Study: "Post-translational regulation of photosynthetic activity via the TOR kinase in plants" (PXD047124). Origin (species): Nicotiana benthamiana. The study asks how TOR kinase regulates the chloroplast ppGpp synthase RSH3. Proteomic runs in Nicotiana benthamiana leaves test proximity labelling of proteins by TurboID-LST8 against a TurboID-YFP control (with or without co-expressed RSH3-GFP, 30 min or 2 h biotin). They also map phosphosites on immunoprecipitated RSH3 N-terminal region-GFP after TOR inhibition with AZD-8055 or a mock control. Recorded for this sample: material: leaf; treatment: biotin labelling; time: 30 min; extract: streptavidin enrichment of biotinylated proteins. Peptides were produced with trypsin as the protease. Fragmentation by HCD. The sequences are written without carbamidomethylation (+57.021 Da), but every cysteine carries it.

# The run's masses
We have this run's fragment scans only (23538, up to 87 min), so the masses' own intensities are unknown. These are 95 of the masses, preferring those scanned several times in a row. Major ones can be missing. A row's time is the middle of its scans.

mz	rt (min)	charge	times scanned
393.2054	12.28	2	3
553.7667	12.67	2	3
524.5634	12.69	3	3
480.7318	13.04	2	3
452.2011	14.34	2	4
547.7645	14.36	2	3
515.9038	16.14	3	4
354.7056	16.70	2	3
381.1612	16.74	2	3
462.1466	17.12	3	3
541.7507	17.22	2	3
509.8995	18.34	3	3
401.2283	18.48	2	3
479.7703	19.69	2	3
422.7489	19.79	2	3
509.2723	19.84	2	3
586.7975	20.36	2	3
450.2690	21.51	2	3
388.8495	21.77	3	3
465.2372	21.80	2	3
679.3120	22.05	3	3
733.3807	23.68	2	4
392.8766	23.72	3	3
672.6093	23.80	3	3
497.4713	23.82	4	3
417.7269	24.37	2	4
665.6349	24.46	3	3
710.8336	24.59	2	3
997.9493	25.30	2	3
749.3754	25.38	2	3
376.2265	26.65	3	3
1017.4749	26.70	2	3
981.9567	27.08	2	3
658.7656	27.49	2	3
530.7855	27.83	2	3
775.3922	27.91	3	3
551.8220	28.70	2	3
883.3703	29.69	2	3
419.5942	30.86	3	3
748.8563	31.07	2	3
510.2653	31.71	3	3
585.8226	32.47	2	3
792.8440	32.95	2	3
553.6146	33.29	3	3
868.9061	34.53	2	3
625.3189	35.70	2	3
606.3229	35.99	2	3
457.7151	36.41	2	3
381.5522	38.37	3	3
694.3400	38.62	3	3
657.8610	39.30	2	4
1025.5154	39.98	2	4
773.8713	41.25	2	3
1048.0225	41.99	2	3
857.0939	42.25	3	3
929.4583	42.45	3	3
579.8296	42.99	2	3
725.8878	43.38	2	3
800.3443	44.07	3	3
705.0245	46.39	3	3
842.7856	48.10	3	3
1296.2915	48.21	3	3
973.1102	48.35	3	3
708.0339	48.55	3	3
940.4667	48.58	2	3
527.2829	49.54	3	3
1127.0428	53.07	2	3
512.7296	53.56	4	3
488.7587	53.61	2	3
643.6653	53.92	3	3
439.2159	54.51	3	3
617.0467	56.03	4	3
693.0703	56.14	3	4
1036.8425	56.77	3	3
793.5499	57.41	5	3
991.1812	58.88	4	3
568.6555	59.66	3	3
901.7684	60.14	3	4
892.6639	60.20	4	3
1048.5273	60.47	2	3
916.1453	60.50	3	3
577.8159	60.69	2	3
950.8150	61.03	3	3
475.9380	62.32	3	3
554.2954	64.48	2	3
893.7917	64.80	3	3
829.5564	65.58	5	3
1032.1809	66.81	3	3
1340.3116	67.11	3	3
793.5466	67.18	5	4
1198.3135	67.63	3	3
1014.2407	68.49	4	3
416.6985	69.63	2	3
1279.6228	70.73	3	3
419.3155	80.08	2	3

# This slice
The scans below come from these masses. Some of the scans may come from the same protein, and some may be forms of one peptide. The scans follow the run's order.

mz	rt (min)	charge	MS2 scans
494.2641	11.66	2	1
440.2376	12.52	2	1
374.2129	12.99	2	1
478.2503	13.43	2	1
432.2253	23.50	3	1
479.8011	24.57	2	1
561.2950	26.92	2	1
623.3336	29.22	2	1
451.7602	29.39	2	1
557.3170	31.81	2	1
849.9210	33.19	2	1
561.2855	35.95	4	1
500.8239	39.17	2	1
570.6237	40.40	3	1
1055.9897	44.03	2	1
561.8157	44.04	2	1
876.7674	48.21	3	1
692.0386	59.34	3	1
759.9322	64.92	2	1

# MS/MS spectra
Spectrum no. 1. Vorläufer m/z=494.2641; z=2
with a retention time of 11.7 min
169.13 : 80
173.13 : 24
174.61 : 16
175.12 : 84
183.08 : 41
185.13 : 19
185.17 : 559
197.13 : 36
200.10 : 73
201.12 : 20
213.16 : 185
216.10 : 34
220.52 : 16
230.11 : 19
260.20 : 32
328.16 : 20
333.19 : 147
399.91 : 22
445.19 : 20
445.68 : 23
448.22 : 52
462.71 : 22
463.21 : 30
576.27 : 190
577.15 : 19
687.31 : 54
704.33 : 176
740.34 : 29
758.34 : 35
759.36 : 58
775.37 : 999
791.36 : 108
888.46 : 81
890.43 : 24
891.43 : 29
Peak annotations:
775.37	y7
185.17	a2
576.27	y5
213.16	b2
704.33	y6
333.19	y3
175.12	y1
888.46	y8
200.10	int. AQ
687.31	y6-NH3
448.22	y4
758.34	y7-NH3
216.10	y4-NH3²⁺
328.16	int. AQQ
185.13	int. IA
Leading candidate: VIAQQDGTR
Probability: 99%
Other possibilities: none
From: a variant or close relative of aminocyclopropanecarboxylate oxidase (NbACO2a, A0A0F7QZM4, Nicotiana benthamiana)

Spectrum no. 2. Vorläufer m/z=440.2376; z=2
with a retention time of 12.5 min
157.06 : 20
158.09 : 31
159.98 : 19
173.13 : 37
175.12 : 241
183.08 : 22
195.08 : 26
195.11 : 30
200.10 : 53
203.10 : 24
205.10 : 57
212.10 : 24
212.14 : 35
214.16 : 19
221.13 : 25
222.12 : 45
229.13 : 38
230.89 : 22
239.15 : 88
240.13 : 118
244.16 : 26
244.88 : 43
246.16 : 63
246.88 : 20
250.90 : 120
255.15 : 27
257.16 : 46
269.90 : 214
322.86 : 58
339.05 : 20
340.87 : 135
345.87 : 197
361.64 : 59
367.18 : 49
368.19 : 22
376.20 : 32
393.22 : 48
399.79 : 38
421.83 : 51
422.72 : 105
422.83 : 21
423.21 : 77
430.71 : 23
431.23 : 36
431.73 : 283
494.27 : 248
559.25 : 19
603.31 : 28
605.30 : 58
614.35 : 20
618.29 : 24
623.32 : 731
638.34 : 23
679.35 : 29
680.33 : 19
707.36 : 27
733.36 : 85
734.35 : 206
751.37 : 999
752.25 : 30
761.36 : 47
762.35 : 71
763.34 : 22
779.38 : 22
Peak annotations:
751.37	y6
623.32	y5
431.73	p-NH3²⁺
494.27	y4
175.12	y1
734.35	y6-NH3
240.13	b2-NH3
239.15	b2-H2O
733.36	y6-H2O
246.16	y2
605.30	y5-H2O
367.18	y6-H2O²⁺
393.22	y3
257.16	b2
229.13	y2-NH3
431.23	p-H2O²⁺
158.09	y1-NH3
368.19	b3-H2O
Leading candidate: KQETFAR
Probability: 99%
Other possibilities: none
From: Pleiotropic drug resistance protein 1 (PDR1, Q76CU2, Nicotiana tabacum)

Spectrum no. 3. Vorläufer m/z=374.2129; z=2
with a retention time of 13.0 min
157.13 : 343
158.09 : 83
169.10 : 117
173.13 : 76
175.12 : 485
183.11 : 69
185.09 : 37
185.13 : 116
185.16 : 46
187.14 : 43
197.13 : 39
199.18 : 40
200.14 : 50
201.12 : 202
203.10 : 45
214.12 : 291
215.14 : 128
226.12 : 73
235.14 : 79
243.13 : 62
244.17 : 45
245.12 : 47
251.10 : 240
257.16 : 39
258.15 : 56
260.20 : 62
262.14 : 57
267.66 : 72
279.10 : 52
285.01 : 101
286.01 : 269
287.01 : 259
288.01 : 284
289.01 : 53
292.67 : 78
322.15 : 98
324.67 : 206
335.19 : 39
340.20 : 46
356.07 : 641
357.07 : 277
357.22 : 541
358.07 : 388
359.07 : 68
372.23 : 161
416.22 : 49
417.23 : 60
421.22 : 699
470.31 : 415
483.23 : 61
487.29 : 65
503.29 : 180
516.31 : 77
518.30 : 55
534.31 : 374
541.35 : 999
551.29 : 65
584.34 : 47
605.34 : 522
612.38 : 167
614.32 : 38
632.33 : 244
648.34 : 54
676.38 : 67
Peak annotations:
541.35	y5-CH4SO
421.22	y3
357.22	y3-CH4SO
605.34	y5
175.12	y1
470.31	y4-CH4SO
534.31	y4
214.12	b3
612.38	y6-CH4SO
322.15	y2
158.09	y1-NH3
267.66	y4²⁺
676.38	y6
Leading candidate: AAAIVM(+15.99)R
Probability: 99%
Other possibilities: none
From: Pleiotropic drug resistance protein 1 (PDR1, Q76CU2, Nicotiana tabacum)

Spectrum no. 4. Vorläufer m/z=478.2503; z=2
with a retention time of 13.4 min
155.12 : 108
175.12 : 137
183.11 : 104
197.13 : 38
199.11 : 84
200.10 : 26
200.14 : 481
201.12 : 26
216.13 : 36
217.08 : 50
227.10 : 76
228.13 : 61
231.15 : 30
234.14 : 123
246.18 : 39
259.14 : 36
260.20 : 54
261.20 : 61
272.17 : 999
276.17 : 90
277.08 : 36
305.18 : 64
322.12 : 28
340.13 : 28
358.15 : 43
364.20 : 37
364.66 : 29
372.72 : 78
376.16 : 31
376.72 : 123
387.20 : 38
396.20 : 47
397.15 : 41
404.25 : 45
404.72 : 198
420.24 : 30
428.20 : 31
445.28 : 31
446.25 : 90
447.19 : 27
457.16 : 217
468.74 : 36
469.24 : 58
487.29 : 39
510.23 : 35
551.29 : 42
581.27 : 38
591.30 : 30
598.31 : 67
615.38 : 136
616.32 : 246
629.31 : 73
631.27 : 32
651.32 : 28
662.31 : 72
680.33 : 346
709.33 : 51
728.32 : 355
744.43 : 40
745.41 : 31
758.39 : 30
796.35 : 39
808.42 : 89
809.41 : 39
Peak annotations:
680.33	y6
404.72	y7²⁺
234.14	y2
446.25	p-CH4SO²⁺
276.17	b2
808.42	y7
372.72	y7-CH4SO²⁺
662.31	y6-H2O
305.18	y3
469.24	p-H2O²⁺
396.20	y7-NH3²⁺
404.25	y4
358.15	int. EM(+15.99)V-H2O
551.29	y5
744.43	y7-CH4SO
487.29	y5-CH4SO
387.20	b3-H2O
216.13	y2-H2O
259.14	b2-NH3
376.16	int. EM(+15.99)V
651.32	b5
447.19	int. EM(+15.99)VA
Leading candidate: FKEM(+15.99)VASK
Probability: 99%
Other possibilities: none
From: aminocyclopropanecarboxylate oxidase (NbACO2a, A0A0F7QZM4, Nicotiana benthamiana)

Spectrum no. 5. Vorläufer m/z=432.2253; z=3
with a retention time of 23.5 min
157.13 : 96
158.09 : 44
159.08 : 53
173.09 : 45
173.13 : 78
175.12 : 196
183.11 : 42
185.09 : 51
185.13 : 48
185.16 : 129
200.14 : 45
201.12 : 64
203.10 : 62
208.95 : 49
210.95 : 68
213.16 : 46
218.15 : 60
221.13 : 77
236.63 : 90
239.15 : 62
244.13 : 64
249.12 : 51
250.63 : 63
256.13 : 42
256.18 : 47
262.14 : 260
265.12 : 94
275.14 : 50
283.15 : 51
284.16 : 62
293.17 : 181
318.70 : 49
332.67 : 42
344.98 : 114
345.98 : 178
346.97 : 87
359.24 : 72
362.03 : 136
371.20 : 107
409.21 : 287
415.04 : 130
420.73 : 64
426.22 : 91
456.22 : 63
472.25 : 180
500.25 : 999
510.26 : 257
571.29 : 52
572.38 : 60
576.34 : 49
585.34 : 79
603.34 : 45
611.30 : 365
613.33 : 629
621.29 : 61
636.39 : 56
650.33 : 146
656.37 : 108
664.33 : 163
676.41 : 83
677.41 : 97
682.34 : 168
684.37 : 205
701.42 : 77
Peak annotations:
500.25	b4
613.33	b5
611.30	y5
409.21	y3
262.14	y2
510.26	y4
684.37	b6
472.25	a4
682.34	y6
664.33	y6-H2O
656.37	a6
371.20	b3
157.13	int. LA-CO
426.22	p-H2O³⁺
585.34	a5
221.13	int. TF-CO
244.13	y2-H2O
250.63	b4²⁺
239.15	b2-NH3
203.10	int. TT
249.12	int. TF
185.09	int. TT-H2O
185.13	int. LA
256.18	b2
173.09	int. AT
332.67	y6-H2O²⁺
Leading candidate: VRDELATTFDK
Probability: 99%
Other possibilities: none
From: a variant or close relative of Pleiotropic drug resistance protein 1 (PDR1, Q76CU2, Nicotiana tabacum)

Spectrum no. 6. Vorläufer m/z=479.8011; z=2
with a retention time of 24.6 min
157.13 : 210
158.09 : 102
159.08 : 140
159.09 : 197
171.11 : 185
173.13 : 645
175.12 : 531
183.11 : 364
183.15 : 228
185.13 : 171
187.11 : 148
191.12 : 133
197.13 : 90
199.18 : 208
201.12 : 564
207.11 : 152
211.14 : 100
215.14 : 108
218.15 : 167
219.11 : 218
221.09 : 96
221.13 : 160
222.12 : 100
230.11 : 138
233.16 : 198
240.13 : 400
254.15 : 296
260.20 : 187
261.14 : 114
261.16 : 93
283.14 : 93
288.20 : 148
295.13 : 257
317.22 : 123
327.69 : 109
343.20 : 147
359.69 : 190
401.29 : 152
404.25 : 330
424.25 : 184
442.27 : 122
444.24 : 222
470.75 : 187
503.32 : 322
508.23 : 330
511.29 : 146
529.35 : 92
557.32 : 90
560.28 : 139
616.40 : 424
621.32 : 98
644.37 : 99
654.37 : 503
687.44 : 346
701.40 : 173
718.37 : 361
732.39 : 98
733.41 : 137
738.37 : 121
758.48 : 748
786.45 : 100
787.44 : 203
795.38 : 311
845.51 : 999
Peak annotations:
845.51	y9
758.48	y8
173.13	a2
201.12	b2
616.40	y6
183.11	b2-H2O
687.44	y7
404.25	y4
503.32	y5
254.15	b3-H2O
218.15	y2
343.20	b4
230.11	int. SAA
317.22	y3
Leading candidate: ISAALVSVAK
Probability: 99%
Other possibilities: none
From: Dynamin-related protein 3B-like (LOC104240528, A0A1U7XVL8, Nicotiana sylvestris)

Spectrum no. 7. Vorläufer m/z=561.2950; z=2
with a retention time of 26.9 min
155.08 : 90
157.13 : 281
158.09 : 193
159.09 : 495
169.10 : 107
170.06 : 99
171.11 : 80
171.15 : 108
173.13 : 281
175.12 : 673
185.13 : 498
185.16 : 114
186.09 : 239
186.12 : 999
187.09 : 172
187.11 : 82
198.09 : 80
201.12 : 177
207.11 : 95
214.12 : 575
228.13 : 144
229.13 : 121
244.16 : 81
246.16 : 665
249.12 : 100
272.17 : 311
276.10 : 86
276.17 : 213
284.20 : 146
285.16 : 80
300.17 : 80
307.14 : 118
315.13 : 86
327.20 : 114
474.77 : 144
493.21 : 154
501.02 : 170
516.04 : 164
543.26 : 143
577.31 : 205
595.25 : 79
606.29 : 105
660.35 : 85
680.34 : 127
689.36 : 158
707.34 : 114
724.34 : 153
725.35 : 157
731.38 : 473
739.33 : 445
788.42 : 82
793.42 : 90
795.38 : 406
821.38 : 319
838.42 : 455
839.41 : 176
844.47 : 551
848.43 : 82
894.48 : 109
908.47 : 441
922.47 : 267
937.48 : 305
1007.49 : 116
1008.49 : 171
Peak annotations:
186.12	a2
175.12	y1
214.12	b2
731.38	y7-CH4SO
908.47	y8
795.38	y7
272.17	y2
577.31	y5
158.09	y1-NH3
724.34	y6
284.20	int. VIA
327.20	b3
660.35	y6-CH4SO
Leading candidate: NVIAM(+15.99)SFAPR
Probability: 99%
Other possibilities: none
From: Methyltransferase (LOC104213645, A0A1U7VHZ1, Nicotiana sylvestris)

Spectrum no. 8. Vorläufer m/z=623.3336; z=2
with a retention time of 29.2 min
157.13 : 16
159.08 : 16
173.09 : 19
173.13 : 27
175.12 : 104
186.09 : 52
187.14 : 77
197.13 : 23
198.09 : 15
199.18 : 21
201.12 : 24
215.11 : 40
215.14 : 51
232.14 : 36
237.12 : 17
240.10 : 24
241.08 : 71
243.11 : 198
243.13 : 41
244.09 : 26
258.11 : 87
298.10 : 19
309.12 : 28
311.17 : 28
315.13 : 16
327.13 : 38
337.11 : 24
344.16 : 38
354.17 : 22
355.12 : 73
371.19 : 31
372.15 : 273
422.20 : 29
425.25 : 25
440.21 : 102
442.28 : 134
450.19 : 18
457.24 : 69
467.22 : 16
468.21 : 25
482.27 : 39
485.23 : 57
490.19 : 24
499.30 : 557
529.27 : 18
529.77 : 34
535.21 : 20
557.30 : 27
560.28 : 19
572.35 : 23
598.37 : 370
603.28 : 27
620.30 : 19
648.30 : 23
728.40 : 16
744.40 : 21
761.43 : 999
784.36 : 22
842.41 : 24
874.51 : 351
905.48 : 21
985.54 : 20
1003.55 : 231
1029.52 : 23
Peak annotations:
761.43	y7
499.30	y5
598.37	y6
874.51	y8
372.15	b4
1003.55	y9
243.11	b3
442.28	y4
175.12	y1
258.11	int. QE
355.12	b4-NH3
457.24	a5
485.23	b5
186.09	int. GQ
215.14	int. EI-CO
243.13	int. EI
215.11	a3
482.27	y5-NH3
344.16	a4
232.14	y2
371.19	int. QEI
557.30	y10-H2O²⁺
425.25	y4-NH3
468.21	b5-NH3
240.10	int. QE-H2O
648.30	b6
744.40	y7-NH3
985.54	y9-H2O
620.30	a6
315.13	int. GQE
467.22	b5-H2O
Leading candidate: GGQEIYVGPLGR
Probability: 99%
Other possibilities: none
From: Pleiotropic drug resistance protein 1 (PDR1, Q76CU2, Nicotiana tabacum)

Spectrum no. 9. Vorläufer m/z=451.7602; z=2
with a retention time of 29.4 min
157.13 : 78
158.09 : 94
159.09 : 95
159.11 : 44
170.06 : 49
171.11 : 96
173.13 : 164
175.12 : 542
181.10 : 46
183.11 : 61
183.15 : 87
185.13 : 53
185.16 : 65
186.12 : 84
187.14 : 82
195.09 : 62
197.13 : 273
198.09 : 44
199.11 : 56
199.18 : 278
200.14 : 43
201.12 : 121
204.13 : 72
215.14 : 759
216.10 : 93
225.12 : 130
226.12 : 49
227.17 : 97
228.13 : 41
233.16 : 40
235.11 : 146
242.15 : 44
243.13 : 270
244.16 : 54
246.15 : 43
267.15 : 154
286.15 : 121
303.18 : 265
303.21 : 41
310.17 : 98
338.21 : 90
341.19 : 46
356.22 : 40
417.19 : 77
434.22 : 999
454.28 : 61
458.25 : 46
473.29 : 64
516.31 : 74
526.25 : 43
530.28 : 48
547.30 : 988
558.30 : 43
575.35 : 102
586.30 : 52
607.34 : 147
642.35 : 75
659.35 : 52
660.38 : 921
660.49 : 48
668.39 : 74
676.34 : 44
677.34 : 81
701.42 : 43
Peak annotations:
434.22	y3
547.30	y4
660.38	y5
215.14	a2
175.12	y1
199.18	int. LL-CO
243.13	b2
303.18	y2
225.12	b2-H2O
286.15	y2-NH3
227.17	int. LL
158.09	y1-NH3
338.21	b3-H2O
417.19	y3-NH3
530.28	y4-NH3
356.22	b3
Leading candidate: ELLLMQR
Probability: 99%
Other possibilities: none
From: a variant or close relative of Pleiotropic drug resistance protein 1 (PDR1, Q76CU2, Nicotiana tabacum)

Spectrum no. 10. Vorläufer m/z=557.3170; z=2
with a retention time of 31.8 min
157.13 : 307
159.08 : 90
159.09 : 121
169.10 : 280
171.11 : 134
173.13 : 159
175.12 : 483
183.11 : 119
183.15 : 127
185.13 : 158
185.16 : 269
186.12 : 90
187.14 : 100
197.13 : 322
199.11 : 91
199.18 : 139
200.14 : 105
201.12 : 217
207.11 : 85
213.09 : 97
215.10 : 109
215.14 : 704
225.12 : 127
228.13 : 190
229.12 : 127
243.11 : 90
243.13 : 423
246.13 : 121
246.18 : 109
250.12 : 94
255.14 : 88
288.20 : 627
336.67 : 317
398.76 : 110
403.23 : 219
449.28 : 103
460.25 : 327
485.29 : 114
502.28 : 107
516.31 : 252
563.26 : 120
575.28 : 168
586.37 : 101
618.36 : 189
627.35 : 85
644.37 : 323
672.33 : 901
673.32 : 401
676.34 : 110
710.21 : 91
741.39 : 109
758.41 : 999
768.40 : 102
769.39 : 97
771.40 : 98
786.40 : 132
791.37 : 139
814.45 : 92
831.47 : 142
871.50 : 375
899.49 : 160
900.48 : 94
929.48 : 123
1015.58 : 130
Peak annotations:
758.41	y6
215.14	a2
288.20	y2
175.12	y1
243.13	b2
871.50	y7
644.37	y5
516.31	y4
403.23	y3
225.12	b2-H2O
741.39	y6-NH3
627.35	y5-NH3
Leading candidate: ELINQLDIR
Probability: 99%
Other possibilities: none
From: Small ribosomal subunit protein uS15c (rps15, Q3C1P7, Nicotiana sylvestris)

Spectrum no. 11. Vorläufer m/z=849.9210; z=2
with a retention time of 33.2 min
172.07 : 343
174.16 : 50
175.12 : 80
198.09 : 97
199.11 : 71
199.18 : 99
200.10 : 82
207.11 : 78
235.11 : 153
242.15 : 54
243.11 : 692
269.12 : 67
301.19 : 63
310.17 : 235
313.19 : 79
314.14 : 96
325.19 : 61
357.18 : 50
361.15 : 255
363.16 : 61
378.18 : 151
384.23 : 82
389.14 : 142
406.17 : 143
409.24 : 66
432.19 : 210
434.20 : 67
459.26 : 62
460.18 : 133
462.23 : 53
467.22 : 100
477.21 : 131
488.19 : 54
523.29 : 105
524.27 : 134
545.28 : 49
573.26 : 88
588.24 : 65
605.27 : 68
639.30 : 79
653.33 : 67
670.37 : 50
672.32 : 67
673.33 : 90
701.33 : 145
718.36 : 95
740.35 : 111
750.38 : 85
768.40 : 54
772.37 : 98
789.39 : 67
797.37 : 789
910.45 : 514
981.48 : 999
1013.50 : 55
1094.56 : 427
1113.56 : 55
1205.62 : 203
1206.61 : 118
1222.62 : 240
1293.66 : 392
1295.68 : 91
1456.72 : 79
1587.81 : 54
Peak annotations:
981.48	y9
797.37	y7
243.11	b3
910.45	y8
1094.56	y10
1293.66	y12
172.07	b2
1222.62	y11
310.17	y2
235.11	int. AY
378.18	a4
701.33	b7-NH3
406.17	b4
389.14	b4-NH3
524.27	y4
460.18	b5-NH3
477.21	b5
740.35	y6
772.37	b8-NH3
718.36	b7
384.23	int. AQIA
200.10	int. AQ
1456.72	y13
313.19	int. AQI
639.30	y5
207.11	int. AY-CO
605.27	b6
789.39	b8
434.20	int. AYAQ
409.24	y3
588.24	b6-NH3
363.16	int. YAQ
242.15	int. QI
Leading candidate: GNAYAQIAIGTDDVYK
Probability: 99%
Other possibilities: none
From: lactoylglutathione lyase (LOC104215456, A0A1U7VF87, Nicotiana sylvestris)

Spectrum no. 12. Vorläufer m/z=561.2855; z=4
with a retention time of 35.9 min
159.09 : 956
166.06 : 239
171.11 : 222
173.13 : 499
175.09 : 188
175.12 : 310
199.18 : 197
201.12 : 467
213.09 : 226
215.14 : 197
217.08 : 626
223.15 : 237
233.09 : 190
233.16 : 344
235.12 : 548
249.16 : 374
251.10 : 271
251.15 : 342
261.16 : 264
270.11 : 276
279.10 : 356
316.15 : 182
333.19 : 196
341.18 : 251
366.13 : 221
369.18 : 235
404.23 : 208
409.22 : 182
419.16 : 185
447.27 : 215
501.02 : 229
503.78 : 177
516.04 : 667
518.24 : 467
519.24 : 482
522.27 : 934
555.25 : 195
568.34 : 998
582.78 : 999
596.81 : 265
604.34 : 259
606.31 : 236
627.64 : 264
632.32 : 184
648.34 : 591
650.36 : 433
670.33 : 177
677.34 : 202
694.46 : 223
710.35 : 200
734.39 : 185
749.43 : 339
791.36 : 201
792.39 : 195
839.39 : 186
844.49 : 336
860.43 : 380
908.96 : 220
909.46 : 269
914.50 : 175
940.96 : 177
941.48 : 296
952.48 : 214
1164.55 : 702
Peak annotations:
582.78	y9²⁺
1164.55	y9
648.34	b6
251.15	b2
223.15	a2
447.27	b4
952.48	y7
710.35	y5
839.39	y6
632.32	y10²⁺
Leading candidate: HLPVSNISEVPDLEDEYRK as its M+2 isotope
Probability: 90%
Other possibilities: none
From: aminocyclopropanecarboxylate oxidase (NbACO2a, A0A0F7QZM4, Nicotiana benthamiana)

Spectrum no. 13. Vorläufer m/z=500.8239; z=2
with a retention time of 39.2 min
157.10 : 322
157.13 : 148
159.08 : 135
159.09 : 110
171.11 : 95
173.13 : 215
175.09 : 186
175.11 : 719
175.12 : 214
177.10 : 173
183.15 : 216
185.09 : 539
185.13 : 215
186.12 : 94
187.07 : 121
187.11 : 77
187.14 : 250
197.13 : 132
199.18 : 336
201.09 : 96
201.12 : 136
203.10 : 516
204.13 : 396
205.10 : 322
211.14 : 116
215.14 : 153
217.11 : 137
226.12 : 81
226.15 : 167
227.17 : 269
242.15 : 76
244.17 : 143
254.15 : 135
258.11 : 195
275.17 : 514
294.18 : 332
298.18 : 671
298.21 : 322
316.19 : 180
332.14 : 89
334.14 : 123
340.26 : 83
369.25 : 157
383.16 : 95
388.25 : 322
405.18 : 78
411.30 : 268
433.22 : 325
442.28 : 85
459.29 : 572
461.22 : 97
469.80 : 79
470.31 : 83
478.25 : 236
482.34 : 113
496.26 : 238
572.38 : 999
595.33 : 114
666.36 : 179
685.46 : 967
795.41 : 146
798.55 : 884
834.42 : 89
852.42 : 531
Peak annotations:
572.38	y6
685.46	y7
798.55	y8
175.11	a2
298.18	b3-H2O
459.29	y5
185.09	b2-H2O
203.10	b2
275.17	y3
204.13	y2
199.18	int. LL-CO
298.21	int. LLA
388.25	y4
227.17	int. LL
411.30	int. LLLA
187.14	int. TL-CO
185.13	int. LA
316.19	b3
369.25	int. LALA
215.14	int. TL
157.13	int. LA-CO
197.13	int. TL-H2O
186.12	y2-H2O
340.26	int. LLL
187.11	y2-NH3
242.15	int. LAG
Leading candidate: TTLLLALAGK
Probability: 80%
Other possibilities: TTLLIALAGK (confidence 15%)
From: Pleiotropic drug resistance protein 1 (PDR1, Q76CU2, Nicotiana tabacum)

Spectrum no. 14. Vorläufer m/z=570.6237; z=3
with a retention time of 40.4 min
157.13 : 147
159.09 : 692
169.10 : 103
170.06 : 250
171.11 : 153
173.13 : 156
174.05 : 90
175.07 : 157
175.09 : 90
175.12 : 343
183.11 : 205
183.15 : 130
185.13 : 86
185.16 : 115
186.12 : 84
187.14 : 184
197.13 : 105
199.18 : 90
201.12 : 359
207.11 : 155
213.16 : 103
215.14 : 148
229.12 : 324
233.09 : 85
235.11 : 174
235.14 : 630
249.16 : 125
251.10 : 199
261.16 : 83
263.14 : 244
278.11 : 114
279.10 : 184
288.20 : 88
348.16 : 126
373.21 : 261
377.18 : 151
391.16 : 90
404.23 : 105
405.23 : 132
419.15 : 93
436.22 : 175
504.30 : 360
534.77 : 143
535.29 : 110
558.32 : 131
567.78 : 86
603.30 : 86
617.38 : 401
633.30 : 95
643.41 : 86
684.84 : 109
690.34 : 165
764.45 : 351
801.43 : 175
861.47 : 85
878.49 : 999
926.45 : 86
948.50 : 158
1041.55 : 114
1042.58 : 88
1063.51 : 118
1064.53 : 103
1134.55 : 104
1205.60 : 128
Peak annotations:
159.09	immonium W
201.12	a2
229.12	b2
373.21	y3
801.43	y7
948.50	y8
558.32	y5
1205.60	y11
1063.51	y9
684.84	y12²⁺
1134.55	y10
391.16	int. ADFG
567.78	y10²⁺
603.30	y11²⁺
Leading candidate: LDLYAADFGWGKPEK
Probability: 99%
Other possibilities: none
From: Malonyltransferase (A0A288UJC0, Nicotiana benthamiana)
Likely co-fragmented peptide: VYNFIVMVR (2+), giving y1 175.12, b2 263.14, b3 377.18, y3 405.23, y4 504.30, y5 617.38, y6 764.45, y7 878.49, y8 1041.55

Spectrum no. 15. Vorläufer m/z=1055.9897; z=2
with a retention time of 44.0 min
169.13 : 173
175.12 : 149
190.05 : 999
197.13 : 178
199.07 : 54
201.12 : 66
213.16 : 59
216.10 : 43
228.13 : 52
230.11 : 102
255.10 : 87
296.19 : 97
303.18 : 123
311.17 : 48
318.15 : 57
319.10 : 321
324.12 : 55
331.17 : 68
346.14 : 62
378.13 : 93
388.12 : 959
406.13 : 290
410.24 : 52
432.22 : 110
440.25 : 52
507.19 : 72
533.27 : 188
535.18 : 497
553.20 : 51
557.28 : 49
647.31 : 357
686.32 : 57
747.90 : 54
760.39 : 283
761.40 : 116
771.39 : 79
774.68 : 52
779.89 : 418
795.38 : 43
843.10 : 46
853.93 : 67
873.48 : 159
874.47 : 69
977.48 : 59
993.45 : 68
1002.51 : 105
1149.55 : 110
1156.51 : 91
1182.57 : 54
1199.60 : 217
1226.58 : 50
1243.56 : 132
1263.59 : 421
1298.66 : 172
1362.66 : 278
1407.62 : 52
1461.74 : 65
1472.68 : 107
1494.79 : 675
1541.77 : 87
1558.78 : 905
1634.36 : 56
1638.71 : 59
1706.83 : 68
Peak annotations:
190.05	b1
388.12	b3-H2O
1558.78	y13
1494.79	y13-CH4SO
535.18	b4-H2O
1263.59	y10
779.89	y13²⁺
647.31	y5
319.10	b2
406.13	b3
760.39	y6
1362.66	y11
1199.60	y10-CH4SO
533.27	y4
197.13	int. PV
169.13	int. PV-CO
1298.66	y11-CH4SO
873.48	y7
175.12	y1
303.18	y2
1149.55	y9
432.22	y3
1002.51	y8
296.19	int. PVV
378.13	a3
255.10	b2-CH4SO
1541.77	y13-NH3
771.39	y13-NH3²⁺
1461.74	y12
686.32	int. PVVNM(+15.99)E
747.90	y13-CH4SO²⁺
410.24	int. PVVN
228.13	int. LN
553.20	b4
216.10	int. NT
Leading candidate: (+42.01)-M(+15.99)ESFPVVNM(+15.99)ELLNTEQR
Probability: 99%
Other possibilities: none
From: aminocyclopropanecarboxylate oxidase (NbACO2a, A0A0F7QZM4, Nicotiana benthamiana)

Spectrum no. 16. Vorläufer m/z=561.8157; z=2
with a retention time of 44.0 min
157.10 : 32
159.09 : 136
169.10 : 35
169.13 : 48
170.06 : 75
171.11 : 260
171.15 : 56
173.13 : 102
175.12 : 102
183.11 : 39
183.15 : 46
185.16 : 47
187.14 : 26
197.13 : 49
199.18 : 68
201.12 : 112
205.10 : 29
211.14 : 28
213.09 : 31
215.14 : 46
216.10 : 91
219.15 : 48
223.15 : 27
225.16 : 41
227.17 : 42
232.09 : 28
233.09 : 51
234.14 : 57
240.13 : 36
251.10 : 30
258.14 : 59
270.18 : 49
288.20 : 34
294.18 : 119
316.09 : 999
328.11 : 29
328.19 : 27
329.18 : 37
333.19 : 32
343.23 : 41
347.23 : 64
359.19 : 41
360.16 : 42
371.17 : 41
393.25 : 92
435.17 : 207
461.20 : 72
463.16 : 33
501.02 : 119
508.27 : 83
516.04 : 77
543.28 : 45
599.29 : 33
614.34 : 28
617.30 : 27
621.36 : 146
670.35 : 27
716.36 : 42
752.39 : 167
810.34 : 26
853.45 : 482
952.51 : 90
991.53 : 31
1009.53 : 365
Peak annotations:
853.45	y7
1009.53	y9
171.11	b2
752.39	y6
621.36	y5
294.18	y2
393.25	y3
952.51	y8
508.27	y4
461.20	int. TMLD
258.14	int. GVT
270.18	b3
360.16	int. MLD
240.13	int. GVT-H2O
991.53	y9-H2O
Leading candidate: IGVTMLDVFK
Probability: 99%
Other possibilities: none
From: Succinate--CoA ligase [ADP-forming] subunit alpha-2, mitochondrial (LOC107791622, A0AC58SW19, Nicotiana tabacum)

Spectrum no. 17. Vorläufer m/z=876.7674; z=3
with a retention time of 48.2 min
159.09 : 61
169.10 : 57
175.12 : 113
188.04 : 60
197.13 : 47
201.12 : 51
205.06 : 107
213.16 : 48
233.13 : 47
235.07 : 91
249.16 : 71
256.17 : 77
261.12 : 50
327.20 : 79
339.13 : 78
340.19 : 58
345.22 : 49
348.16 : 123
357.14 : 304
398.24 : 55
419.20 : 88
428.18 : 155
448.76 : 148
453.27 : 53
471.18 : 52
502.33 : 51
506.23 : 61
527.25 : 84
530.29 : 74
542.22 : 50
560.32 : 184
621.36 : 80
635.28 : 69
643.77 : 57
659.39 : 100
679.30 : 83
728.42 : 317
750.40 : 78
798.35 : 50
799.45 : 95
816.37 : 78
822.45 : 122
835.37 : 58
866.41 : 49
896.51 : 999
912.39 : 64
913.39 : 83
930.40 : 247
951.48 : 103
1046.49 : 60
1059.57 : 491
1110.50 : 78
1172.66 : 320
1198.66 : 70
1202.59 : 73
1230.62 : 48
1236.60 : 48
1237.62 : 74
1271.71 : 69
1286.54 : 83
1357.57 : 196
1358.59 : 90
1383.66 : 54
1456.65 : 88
Peak annotations:
896.51	y8
1059.57	y9
1172.66	y10
728.42	y6
357.14	int. PGSD
930.40	b8
1357.57	b13
428.18	int. PGSDA
448.76	y8²⁺
348.16	b3
799.45	y7
235.07	b2
419.20	b4
1456.65	b14
527.25	int. PGSDAV
1286.54	b12
621.36	int. PAPELL
816.37	b7
530.29	y9²⁺
635.28	b6-H2O
1271.71	y11
912.39	b8-H2O
506.23	b5
340.19	int. PEL
169.10	int. PA
453.27	int. PELL
502.33	y4
201.12	int. SL
261.12	int. YP
798.35	b7-H2O
866.41	b8-CH4SO
213.16	int. VI
233.13	int. YP-CO
Leading candidate: M(+15.99)SLASFYNPGSDAVIYPAPELLEK
Probability: 70%
Other possibilities: M(+15.99)SIASFYNPGSDAVIYPAPELLEK (confidence 30%)
From: aminocyclopropanecarboxylate oxidase (NbACO2a, A0A0F7QZM4, Nicotiana benthamiana)

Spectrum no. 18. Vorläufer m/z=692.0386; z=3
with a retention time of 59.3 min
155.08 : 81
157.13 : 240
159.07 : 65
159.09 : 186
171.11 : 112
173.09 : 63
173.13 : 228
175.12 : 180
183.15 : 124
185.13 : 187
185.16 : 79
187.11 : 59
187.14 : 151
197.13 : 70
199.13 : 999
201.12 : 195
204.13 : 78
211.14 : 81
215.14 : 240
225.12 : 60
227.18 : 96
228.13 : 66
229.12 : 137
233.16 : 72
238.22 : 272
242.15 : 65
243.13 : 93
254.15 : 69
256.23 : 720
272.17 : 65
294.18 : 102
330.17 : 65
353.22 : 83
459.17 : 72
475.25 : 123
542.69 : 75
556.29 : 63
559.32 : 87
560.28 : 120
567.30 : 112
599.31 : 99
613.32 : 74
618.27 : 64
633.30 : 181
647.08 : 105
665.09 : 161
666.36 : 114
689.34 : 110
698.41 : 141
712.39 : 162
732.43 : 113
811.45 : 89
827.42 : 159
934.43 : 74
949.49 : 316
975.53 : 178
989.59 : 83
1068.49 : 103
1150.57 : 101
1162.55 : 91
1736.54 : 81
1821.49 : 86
Peak annotations:
949.49	y7
157.13	a2
185.13	b2
159.09	immonium W
712.39	b7
475.25	y7²⁺
666.36	y5
567.30	y4
294.18	y2
1150.57	y9
811.45	b8
613.32	b6
556.29	b5
Leading candidate: LAEELGVVISNPWVSWFK
Probability: 99%
Other possibilities: none
From: Dicarboxylate transporter 2.1, chloroplastic-like (LOC104224956, A0A1U7W8P1, Nicotiana sylvestris)

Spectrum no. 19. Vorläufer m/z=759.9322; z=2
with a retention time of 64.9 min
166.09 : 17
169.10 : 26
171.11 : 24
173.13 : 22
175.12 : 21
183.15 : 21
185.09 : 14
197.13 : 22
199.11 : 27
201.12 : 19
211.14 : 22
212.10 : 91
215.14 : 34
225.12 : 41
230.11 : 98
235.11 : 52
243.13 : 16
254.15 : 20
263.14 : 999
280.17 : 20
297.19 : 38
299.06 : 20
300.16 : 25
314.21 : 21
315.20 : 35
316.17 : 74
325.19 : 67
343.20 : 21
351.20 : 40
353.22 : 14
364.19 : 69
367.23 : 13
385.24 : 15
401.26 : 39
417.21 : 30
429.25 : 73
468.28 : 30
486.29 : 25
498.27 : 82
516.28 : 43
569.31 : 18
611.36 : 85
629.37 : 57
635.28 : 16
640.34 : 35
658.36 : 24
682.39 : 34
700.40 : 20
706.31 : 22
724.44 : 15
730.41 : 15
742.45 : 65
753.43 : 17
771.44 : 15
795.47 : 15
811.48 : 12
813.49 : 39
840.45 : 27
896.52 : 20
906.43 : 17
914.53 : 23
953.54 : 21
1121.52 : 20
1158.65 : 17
Peak annotations:
263.14	y2
230.11	b3
212.10	b3-H2O
316.17	int. PAF
429.25	int. LPAF
364.19	y3
325.19	b4-H2O
629.37	int. PAFISL
516.28	int. PAFIS
640.34	b7-H2O
315.20	a4
417.21	y4-H2O
840.45	b9-H2O
199.11	int. TP
169.10	int. PA
171.11	int. TP-CO
658.36	b7
211.14	int. LP
173.13	int. SL-CO
183.15	int. LP-CO
953.54	b10-H2O
314.21	int. ISL
343.20	b4
201.12	int. SL
1158.65	y11-H2O
166.09	y1
753.43	b8-H2O
730.41	y7-H2O
771.44	b8
385.24	int. SLLA
Leading candidate: AASLPAFISLLATPF
Probability: 99%
Other possibilities: none
From: Dicarboxylate transporter 2.1, chloroplastic-like (LOC104224956, A0A1U7W8P1, Nicotiana sylvestris)

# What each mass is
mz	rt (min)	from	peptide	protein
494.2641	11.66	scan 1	VIAQQDGTR	a variant or close relative of NbACO2a
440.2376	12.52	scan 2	KQETFAR	PDR1
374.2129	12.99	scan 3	AAAIVM(+15.99)R	PDR1
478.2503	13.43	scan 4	FKEM(+15.99)VASK	NbACO2a
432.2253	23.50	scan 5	VRDELATTFDK	a variant or close relative of PDR1
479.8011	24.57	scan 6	ISAALVSVAK	Dynamin-related protein 3B-like (A0A1U7XVL8)
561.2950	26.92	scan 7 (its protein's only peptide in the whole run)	NVIAM(+15.99)SFAPR	Methyltransferase (A0A1U7VHZ1) (rests on one peptide)
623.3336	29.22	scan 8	GGQEIYVGPLGR	PDR1
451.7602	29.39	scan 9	ELLLMQR	a variant or close relative of PDR1
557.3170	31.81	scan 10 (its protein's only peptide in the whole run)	ELINQLDIR	rps15 (rests on one peptide)
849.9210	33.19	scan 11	GNAYAQIAIGTDDVYK	lactoylglutathione lyase (A0A1U7VF87)
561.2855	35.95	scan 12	HLPVSNISEVPDLEDEYRK as its M+2 isotope	NbACO2a
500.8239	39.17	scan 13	TTLLLALAGK (I or L uncertain)	PDR1
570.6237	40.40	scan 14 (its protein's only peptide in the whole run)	LDLYAADFGWGKPEK	Malonyltransferase (A0A288UJC0) (rests on one peptide)
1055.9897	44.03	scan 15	(+42.01)-M(+15.99)ESFPVVNM(+15.99)ELLNTEQR	NbACO2a
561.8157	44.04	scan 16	IGVTMLDVFK	Succinate--CoA ligase [ADP-forming] subunit alpha-2, mitochondrial (A0AC58SW19)
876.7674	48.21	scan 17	M(+15.99)SLASFYNPGSDAVIYPAPELLEK (I or L uncertain)	NbACO2a
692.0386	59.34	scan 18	LAEELGVVISNPWVSWFK	Dicarboxylate transporter 2.1, chloroplastic-like (A0A1U7W8P1)
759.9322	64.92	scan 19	AASLPAFISLLATPF	Dicarboxylate transporter 2.1, chloroplastic-like (A0A1U7W8P1)

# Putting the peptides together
- Scans 1, 4, 12, 15 and 17: 5 peptides of aminocyclopropanecarboxylate oxidase (NbACO2a, A0A0F7QZM4, Nicotiana benthamiana) or of its close relatives.
- Scans 2, 3, 5, 8, 9 and 13: 6 peptides of Pleiotropic drug resistance protein 1 (PDR1, Q76CU2, Nicotiana tabacum) or of its close relatives.
- Scans 18 and 19: 2 peptides of Dicarboxylate transporter 2.1, chloroplastic-like (LOC104224956, A0A1U7W8P1, Nicotiana sylvestris). These scans cover residues 313-345 of its 583 residues.